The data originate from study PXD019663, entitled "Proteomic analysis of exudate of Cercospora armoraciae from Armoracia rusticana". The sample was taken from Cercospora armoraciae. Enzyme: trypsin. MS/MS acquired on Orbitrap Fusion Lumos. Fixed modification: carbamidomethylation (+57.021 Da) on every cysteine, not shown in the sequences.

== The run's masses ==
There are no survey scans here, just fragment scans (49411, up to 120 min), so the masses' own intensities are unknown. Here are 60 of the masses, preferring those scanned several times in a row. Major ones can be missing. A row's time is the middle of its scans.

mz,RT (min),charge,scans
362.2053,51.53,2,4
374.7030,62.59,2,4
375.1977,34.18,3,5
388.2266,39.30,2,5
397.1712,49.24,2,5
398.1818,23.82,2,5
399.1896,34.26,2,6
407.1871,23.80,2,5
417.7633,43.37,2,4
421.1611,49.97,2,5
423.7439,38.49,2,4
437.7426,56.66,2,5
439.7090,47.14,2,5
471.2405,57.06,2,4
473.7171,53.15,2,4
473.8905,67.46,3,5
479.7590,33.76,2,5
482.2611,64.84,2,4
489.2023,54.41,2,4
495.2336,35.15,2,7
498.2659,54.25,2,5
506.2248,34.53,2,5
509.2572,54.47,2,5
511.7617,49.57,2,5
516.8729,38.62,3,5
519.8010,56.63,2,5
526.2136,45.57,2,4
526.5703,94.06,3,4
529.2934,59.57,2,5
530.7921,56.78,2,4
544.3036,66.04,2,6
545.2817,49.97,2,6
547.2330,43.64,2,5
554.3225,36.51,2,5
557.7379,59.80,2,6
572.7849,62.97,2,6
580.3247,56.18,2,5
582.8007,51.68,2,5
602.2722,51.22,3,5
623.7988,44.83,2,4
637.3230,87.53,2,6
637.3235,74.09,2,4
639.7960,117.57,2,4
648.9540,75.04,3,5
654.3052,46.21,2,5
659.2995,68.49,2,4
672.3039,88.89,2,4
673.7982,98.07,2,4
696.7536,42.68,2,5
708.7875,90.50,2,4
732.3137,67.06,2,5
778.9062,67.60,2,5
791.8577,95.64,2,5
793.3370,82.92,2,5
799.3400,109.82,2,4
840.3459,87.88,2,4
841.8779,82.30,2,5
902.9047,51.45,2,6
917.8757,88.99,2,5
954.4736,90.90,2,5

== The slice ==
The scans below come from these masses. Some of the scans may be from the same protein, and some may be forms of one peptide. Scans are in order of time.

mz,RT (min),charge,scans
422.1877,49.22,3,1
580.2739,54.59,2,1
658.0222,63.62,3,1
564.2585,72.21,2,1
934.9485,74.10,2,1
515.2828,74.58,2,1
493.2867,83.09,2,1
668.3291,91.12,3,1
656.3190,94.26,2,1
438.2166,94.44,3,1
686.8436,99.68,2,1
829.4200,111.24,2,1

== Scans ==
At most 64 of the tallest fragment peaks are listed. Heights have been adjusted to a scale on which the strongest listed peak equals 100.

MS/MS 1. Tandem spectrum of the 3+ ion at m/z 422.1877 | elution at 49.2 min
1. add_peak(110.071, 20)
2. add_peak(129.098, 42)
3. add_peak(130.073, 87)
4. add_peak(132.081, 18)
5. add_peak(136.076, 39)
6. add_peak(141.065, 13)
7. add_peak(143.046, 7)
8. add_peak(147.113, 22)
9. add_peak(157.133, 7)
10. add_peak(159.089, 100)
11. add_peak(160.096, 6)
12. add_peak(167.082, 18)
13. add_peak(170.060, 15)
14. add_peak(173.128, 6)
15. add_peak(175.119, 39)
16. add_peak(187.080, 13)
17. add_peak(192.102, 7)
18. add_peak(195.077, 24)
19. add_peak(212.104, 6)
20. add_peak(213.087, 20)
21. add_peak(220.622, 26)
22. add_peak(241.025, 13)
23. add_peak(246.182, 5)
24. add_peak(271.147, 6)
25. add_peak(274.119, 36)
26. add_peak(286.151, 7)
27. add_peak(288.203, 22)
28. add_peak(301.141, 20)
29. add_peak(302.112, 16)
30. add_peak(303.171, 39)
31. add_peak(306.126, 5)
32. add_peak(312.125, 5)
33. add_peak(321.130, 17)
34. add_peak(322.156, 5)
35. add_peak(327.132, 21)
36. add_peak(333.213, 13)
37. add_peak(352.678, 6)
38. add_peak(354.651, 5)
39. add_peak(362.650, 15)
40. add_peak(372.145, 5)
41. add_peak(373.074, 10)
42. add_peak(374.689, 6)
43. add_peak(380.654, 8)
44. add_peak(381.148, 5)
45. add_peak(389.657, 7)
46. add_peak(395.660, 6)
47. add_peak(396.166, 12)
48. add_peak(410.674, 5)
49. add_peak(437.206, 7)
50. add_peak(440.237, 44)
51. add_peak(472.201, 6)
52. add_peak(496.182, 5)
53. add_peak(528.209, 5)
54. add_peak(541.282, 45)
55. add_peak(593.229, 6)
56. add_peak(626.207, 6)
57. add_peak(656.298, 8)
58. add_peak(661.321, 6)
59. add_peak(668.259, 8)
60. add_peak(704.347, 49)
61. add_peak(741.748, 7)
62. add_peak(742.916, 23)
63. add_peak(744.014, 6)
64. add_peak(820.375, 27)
Best candidate: EEDWYTHQR via the M+1 peak
Confidence: 0.90
Source protein: Amine oxidase domain-containing protein (CKM354_001173300, A0A9P3CW12, Cercospora kikuchii)
Matched peaks: 110.07 imm(H), 136.08 imm(Y), 159.09 imm(W), 175.12 y1, 220.62 y3(2+), 271.15 y4(2+), 286.15 y2-17, 352.68 y5(2+), 437.21 y6-17(2+), 440.24 y3, 541.28 y4, 704.35 y5

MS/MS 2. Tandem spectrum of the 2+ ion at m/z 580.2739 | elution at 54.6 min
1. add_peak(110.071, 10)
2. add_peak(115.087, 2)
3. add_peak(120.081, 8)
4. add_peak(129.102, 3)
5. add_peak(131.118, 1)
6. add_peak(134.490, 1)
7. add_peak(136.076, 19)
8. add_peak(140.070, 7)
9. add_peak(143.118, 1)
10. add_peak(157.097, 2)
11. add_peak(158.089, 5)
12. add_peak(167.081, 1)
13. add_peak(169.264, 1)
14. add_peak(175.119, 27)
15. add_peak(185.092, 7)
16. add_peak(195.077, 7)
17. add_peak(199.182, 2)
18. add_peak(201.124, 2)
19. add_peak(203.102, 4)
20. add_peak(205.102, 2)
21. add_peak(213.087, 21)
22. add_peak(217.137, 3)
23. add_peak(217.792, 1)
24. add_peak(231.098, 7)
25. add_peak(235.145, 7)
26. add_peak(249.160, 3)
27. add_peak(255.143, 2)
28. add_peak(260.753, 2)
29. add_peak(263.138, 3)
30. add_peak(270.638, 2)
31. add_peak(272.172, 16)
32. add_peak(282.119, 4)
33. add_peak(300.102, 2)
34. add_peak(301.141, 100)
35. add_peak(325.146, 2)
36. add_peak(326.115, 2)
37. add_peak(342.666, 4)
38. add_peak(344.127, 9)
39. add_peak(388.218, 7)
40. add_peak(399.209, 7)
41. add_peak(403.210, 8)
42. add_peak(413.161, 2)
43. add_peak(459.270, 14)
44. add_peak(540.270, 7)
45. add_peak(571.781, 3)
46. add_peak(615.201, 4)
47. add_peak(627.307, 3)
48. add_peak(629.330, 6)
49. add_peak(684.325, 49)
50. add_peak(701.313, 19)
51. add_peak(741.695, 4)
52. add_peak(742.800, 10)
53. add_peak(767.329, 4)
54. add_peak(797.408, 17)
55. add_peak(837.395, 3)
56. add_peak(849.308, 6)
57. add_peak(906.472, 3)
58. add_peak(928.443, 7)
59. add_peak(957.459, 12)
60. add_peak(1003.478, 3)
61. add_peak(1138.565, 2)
Best candidate: ETMLGSHMPR via the M+1 peak
Confidence: 0.99
Source protein: Peroxidase (CKM354_000619600, A0A9P3CHF7, Cercospora kikuchii)
Matched peaks: 110.07 imm(H), 175.12 y1, 203.10 a2, 213.09 b2-18, 231.10 b2, 255.14 y2-17, 272.17 y2, 282.12 int. GSH, 342.67 y6(2+), 344.13 b3-18, 399.21 y7(2+), 403.21 y3, 413.16 int. GSHM, 540.27 y4, 627.31 y5, 684.33 y6, 797.41 y7, 928.44 y8

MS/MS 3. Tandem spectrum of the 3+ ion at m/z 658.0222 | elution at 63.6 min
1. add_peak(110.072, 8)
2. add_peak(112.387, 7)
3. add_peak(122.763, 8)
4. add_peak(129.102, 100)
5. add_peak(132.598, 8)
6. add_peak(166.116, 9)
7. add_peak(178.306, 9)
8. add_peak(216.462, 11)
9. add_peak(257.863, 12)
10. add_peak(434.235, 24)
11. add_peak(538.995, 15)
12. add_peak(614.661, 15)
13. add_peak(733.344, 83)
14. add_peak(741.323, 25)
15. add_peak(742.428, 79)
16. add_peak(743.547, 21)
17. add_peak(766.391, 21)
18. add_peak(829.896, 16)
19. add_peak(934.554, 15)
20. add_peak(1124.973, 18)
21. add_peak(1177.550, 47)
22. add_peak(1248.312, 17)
Best candidate: KLPTLQLGDGSKPSDTSAR via the M+1 peak
Confidence: 0.60
Other contenders: something unlisted 0.40
Source protein: Amine oxidase domain-containing protein (CKM354_001173300, A0A9P3CW12, Cercospora kikuchii), if the peptide is right
Matched peaks: 434.24 y4, 733.34 y7, 766.39 y15(2+), 1177.55 y12

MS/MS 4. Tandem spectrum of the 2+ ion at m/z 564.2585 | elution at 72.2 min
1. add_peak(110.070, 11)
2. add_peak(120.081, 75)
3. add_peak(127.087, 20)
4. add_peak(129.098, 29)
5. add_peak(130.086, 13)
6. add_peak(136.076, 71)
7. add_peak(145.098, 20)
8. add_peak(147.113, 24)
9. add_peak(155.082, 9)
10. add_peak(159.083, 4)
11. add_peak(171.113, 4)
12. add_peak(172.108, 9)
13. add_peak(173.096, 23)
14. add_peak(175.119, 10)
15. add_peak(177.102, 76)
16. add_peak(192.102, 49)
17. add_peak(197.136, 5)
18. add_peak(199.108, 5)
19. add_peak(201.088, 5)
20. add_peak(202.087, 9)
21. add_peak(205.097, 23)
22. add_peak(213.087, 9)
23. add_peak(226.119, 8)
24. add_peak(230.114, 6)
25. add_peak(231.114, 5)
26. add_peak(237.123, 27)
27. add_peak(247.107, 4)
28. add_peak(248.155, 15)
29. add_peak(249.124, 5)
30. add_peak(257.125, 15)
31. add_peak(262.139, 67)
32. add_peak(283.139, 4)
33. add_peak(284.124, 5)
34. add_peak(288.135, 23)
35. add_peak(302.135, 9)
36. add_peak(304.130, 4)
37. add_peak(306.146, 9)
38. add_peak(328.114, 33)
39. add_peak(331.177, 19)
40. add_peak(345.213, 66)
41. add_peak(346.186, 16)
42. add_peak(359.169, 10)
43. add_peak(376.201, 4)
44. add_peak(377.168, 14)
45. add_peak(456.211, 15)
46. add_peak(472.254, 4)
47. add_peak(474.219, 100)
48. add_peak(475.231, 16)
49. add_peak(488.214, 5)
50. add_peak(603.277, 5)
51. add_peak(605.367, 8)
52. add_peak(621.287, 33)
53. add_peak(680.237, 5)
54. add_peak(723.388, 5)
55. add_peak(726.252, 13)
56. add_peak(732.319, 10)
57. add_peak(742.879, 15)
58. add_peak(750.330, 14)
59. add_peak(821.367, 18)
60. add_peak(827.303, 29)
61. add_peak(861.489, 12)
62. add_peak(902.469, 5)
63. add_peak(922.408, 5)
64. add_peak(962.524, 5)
Best candidate: GFTAEFPDDK via the M+1 peak
Confidence: 0.99
Source protein: Inhibitor I9 domain-containing protein (CKM354_000025800, A0A9P3C5X9, Cercospora kikuchii)
Matched peaks: 120.08 imm(F), 130.09 y1-17, 147.11 y1, 177.10 a2, 201.09 int. AE, 205.10 b2, 213.09 int. PD, 231.11 int. FT-18, 249.12 int. FT, 262.14 y2, 284.12 int. TAE-18, 288.14 b3-18, 302.14 int. TAE, 306.15 b3, 328.11 int. PDD, 359.17 b4-18, 377.17 y3, 456.21 y4-18, 474.22 y4, 488.21 b5-18, 603.28 y5-18, 621.29 y5, 732.32 y6-18, 750.33 y6, 821.37 y7, 922.41 y8

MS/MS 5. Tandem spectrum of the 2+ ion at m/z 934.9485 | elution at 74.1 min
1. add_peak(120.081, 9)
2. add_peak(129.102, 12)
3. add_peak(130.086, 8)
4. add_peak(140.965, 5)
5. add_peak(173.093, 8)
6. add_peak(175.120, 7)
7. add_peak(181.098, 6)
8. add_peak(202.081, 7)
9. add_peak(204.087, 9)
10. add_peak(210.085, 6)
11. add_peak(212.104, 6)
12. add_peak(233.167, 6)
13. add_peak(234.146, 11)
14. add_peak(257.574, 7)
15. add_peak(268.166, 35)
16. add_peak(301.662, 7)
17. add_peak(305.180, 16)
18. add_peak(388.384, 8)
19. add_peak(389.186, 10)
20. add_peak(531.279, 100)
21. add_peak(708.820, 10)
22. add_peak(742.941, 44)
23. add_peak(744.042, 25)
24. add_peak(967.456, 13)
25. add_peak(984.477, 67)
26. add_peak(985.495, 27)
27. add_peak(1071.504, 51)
Best candidate: ATIFSNYSPNNQPEASK via the M+1 peak
Confidence: 0.90
Source protein: Amine oxidase domain-containing protein (CKM354_001173300, A0A9P3CW12, Cercospora kikuchii)
Matched peaks: 120.08 imm(F), 129.10 y1-18, 130.09 y1-17, 173.09 b2, 202.08 int. SN, 212.10 int. PN, 234.15 y2, 268.17 b3-18, 305.18 y3, 531.28 y5, 967.46 y9-17, 984.48 y9, 1071.50 y10

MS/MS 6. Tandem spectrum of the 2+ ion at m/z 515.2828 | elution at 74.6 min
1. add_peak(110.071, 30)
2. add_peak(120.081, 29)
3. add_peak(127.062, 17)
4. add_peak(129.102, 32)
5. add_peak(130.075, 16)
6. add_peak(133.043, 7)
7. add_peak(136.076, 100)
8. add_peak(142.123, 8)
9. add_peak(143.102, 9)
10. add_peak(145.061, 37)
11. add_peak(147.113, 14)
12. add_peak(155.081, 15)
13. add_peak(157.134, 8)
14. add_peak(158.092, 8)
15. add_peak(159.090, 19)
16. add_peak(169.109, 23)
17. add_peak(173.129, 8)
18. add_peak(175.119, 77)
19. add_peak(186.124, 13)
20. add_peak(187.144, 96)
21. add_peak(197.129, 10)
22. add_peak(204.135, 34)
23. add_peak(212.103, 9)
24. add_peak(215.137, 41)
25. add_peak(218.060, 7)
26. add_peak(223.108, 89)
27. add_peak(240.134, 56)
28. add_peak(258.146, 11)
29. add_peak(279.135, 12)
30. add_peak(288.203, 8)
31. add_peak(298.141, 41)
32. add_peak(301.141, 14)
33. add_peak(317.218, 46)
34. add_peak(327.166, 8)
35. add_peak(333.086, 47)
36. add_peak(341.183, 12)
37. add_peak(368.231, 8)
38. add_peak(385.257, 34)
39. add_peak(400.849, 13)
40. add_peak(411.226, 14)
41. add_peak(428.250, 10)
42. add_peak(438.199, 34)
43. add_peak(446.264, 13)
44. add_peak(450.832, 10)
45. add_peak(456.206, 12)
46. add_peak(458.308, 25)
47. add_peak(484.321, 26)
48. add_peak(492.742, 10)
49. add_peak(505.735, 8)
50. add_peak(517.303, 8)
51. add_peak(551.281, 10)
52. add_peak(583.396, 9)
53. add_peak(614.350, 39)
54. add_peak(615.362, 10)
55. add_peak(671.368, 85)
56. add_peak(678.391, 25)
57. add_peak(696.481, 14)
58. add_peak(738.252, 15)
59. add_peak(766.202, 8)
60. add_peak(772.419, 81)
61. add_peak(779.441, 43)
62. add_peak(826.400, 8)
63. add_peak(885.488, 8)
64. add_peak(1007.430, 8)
Best candidate: CGDLVVPLR via the M+1 peak
Confidence: 0.99
Source protein: Peroxidase (CKM354_000619600, A0A9P3CHF7, Cercospora kikuchii)
Matched peaks: 133.04 a1, 158.09 y1-17, 175.12 y1, 218.06 b2, 288.20 y2, 333.09 b3, 368.23 y3-17, 385.26 y3, 484.32 y4, 583.40 y5, 696.48 y6

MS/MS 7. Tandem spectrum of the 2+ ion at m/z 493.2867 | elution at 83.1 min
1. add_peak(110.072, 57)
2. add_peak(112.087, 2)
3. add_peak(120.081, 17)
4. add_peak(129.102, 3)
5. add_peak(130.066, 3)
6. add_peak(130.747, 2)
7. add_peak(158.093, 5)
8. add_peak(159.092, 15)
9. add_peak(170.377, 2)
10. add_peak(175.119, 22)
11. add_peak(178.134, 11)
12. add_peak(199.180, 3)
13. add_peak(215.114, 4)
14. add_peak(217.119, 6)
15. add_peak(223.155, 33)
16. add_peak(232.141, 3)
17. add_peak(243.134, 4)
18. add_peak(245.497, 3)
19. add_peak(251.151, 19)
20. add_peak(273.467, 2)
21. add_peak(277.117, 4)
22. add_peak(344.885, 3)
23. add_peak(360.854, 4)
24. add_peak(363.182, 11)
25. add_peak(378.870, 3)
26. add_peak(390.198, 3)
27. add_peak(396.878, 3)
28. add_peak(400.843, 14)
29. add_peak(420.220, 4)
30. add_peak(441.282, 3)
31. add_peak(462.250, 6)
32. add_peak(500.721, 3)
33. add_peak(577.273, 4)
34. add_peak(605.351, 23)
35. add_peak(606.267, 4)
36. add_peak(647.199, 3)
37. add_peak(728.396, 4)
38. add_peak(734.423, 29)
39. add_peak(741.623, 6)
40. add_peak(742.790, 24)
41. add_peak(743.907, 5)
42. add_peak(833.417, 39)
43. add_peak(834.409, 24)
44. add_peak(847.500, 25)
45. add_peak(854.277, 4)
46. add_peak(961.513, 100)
Best candidate: HLEFLLGR via the M+1 peak
Confidence: 0.95
Source protein: Carboxypeptidase (CKM354_000797700, A0A9P3FJ57, Cercospora kikuchii)
Matched peaks: 110.07 imm(H), 112.09 imm(R-17), 120.08 imm(F), 158.09 y1-17, 175.12 y1, 215.11 y2-17, 223.16 a2, 232.14 y2, 251.15 b2, 441.28 y4-17, 734.42 y6, 847.50 y7

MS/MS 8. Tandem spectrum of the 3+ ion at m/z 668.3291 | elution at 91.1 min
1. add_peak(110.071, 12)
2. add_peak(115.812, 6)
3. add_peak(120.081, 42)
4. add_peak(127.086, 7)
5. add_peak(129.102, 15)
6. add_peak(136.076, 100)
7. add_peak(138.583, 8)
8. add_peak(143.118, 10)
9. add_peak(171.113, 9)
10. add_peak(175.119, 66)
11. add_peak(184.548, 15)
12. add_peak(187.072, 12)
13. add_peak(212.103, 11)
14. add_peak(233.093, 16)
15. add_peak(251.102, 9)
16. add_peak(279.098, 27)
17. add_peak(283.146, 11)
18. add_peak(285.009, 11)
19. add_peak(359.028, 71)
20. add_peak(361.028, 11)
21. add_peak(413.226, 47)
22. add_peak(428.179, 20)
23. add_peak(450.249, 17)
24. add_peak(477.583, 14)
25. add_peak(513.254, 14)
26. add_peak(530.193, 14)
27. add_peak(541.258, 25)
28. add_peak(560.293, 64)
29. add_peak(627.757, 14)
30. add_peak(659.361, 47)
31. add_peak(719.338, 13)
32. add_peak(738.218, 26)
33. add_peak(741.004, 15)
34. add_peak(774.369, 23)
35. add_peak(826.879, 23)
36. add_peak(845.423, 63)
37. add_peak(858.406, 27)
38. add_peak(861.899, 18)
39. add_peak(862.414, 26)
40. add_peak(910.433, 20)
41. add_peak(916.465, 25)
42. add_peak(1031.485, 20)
Best candidate: IPSNEIM(+15.99)GLDAGEVFTHR via the M+1 peak
Confidence: 0.99
Source protein: Carbonic anhydrase (CKM354_000136700, A0A9P3C7P9, Cercospora kikuchii)
Matched peaks: 110.07 imm(H), 120.08 imm(F), 143.12 int. GL-28, 171.11 int. GL, 175.12 y1, 187.07 int. DA, 413.23 y3, 428.18 int. PSNE, 541.26 b5, 560.29 y4, 659.36 y5, 845.42 y7, 858.41 b8, 916.47 y8, 1031.49 y9

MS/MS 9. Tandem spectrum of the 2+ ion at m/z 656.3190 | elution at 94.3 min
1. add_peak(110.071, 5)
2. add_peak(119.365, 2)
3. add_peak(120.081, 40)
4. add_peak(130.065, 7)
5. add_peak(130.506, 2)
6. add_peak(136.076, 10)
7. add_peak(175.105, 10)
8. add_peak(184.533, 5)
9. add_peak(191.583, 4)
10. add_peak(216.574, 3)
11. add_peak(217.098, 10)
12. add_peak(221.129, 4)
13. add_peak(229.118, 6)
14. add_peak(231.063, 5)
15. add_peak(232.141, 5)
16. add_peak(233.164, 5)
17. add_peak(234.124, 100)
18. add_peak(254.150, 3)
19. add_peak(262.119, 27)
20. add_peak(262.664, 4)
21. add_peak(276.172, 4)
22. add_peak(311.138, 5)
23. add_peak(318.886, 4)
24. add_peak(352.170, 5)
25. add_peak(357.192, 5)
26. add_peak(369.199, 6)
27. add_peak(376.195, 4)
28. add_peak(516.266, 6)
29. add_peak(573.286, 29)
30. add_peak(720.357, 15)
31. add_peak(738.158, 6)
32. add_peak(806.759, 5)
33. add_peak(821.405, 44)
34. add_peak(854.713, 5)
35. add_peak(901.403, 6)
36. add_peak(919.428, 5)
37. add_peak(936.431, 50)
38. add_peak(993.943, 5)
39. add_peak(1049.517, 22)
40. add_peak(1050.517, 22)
Best candidate: NFIDTFGFHGR via the M+1 peak
Confidence: 0.99
Source protein: Carboxypeptidase (CKM354_000797700, A0A9P3FJ57, Cercospora kikuchii)
Matched peaks: 110.07 imm(H), 120.08 imm(F), 229.12 int. ID, 232.14 y2, 234.12 a2, 262.12 b2, 352.17 y3-17, 357.19 b3-18, 369.20 y3, 516.27 y4, 573.29 y5, 720.36 y6, 821.41 y7, 936.43 y8, 1049.52 y9, 1050.52 y9 iso1

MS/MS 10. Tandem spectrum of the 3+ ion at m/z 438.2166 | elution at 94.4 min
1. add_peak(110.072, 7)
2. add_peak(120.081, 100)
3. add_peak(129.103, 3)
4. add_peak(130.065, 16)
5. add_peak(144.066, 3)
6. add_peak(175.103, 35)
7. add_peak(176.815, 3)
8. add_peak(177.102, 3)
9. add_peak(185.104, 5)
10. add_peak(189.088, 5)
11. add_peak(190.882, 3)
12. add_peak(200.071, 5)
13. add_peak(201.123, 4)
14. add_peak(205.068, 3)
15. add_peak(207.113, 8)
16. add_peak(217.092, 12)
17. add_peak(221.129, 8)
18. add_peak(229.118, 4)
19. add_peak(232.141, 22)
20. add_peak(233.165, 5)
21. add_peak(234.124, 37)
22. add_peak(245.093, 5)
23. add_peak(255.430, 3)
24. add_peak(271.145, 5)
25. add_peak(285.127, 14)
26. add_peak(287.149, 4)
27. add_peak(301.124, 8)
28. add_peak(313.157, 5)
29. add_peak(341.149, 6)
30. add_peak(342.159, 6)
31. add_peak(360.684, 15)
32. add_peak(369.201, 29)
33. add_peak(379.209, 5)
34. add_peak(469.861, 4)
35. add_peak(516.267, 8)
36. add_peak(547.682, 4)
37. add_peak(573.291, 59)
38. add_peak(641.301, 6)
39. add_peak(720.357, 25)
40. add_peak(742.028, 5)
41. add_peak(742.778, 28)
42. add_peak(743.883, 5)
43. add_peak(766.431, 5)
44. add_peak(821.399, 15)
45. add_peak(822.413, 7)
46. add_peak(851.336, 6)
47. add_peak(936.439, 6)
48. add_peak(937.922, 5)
Best candidate: NFIDTFGFHGR via the M+2 peak
Confidence: 0.99
Source protein: Carboxypeptidase (CKM354_000797700, A0A9P3FJ57, Cercospora kikuchii)
Matched peaks: 110.07 imm(H), 120.08 imm(F), 185.10 y3(2+), 201.12 int. ID-28, 229.12 int. ID, 232.14 y2, 234.12 a2, 245.09 b2-17, 287.15 y5(2+), 342.16 int. GFH, 360.68 y6(2+), 369.20 y3, 516.27 y4, 573.29 y5, 720.36 y6, 821.40 y7, 936.44 y8

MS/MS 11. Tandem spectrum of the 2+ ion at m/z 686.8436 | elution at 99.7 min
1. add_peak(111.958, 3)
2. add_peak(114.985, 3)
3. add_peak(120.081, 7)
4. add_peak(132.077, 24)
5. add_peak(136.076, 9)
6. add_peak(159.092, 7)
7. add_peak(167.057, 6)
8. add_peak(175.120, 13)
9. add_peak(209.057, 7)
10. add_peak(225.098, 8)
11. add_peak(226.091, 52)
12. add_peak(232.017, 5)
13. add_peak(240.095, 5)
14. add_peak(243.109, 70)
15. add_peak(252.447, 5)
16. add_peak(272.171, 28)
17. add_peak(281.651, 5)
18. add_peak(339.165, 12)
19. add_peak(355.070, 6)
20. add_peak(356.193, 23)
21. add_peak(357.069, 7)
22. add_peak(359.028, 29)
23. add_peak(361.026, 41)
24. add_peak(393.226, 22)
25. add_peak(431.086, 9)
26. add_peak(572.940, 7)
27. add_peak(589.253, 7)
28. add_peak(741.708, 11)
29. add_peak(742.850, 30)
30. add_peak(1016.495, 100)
Best candidate: NQIPQWPDFAR via the M+1 peak
Confidence: 0.65
Other contenders: something unlisted 0.35
Source protein: Beta-lactamase-related domain-containing protein (CKM354_000588100, A0A9P3CIE0, Cercospora kikuchii), if the peptide is right
Matched peaks: 120.08 imm(F), 159.09 imm(W), 175.12 y1, 225.10 b2-18, 243.11 b2, 339.17 b3-17, 356.19 b3, 393.23 y3, 1016.50 y8

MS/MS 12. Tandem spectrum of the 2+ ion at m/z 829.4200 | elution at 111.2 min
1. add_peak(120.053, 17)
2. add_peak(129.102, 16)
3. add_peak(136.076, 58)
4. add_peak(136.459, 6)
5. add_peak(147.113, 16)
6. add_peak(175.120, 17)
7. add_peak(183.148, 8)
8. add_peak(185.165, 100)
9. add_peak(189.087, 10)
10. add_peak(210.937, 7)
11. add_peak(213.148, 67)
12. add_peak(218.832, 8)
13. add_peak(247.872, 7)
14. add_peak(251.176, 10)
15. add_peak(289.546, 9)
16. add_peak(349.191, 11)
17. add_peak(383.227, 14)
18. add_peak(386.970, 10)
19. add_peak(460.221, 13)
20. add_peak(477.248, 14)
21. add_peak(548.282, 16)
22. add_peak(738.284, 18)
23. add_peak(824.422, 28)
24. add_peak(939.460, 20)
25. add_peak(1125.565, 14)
Best candidate: LVSTMSVDYLAQAMK via the M+1 peak
Confidence: 0.99
Source protein: Amine oxidase domain-containing protein (CKM354_001173300, A0A9P3CW12, Cercospora kikuchii)
Matched peaks: 129.10 y1-18, 136.08 imm(Y), 147.11 y1, 185.17 a2, 189.09 int. ST, 349.19 y3, 383.23 b4-18, 460.22 y4-17, 477.25 y4, 548.28 y5, 824.42 y7, 939.46 y8, 1125.57 y10

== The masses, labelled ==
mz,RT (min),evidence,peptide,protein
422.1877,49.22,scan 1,EEDWYTHQR via the M+1 peak,Amine oxidase domain-containing protein (A0A9P3CW12)
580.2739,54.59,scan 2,ETMLGSHMPR via the M+1 peak,Peroxidase (A0A9P3CHF7)
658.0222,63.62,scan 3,KLPTLQLGDGSKPSDTSAR via the M+1 peak (uncertain),"Amine oxidase domain-containing protein (A0A9P3CW12), if the peptide is right"
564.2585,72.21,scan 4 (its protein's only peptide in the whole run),GFTAEFPDDK via the M+1 peak,Inhibitor I9 domain-containing protein (A0A9P3C5X9) (rests on one peptide)
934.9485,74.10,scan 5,ATIFSNYSPNNQPEASK via the M+1 peak,Amine oxidase domain-containing protein (A0A9P3CW12)
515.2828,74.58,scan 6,CGDLVVPLR via the M+1 peak,Peroxidase (A0A9P3CHF7)
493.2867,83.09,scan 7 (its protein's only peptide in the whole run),HLEFLLGR via the M+1 peak,Carboxypeptidase (A0A9P3FJ57) (rests on one peptide)
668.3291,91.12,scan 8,IPSNEIM(+15.99)GLDAGEVFTHR via the M+1 peak,Carbonic anhydrase (A0A9P3C7P9)
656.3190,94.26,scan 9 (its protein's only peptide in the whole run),NFIDTFGFHGR via the M+1 peak,Carboxypeptidase (A0A9P3FJ57) (rests on one peptide)
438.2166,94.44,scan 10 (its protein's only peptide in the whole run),NFIDTFGFHGR via the M+2 peak,Carboxypeptidase (A0A9P3FJ57) (rests on one peptide)
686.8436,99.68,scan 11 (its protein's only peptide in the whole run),NQIPQWPDFAR via the M+1 peak (uncertain),"Beta-lactamase-related domain-containing protein (A0A9P3CIE0), if the peptide is right (rests on one peptide)"
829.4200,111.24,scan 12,LVSTMSVDYLAQAMK via the M+1 peak,Amine oxidase domain-containing protein (A0A9P3CW12)

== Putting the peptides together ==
- Scans 1, 5 and 12: 3 peptides of Amine oxidase domain-containing protein (CKM354_001173300, A0A9P3CW12, Cercospora kikuchii). These scans cover residues 94-102, 276-290 and 339-355 of its 528 residues. Scan 3 may belong here too.
- Scans 2 and 6: 2 peptides of Peroxidase (CKM354_000619600, A0A9P3CHF7, Cercospora kikuchii). These scans cover residues 136-144 and 461-470 of its 529 residues.
- Scans 7, 9 and 10: 2 peptides of Carboxypeptidase (CKM354_000797700, A0A9P3FJ57, Cercospora kikuchii). These scans cover residues 404-414 and 733-740 of its 746 residues.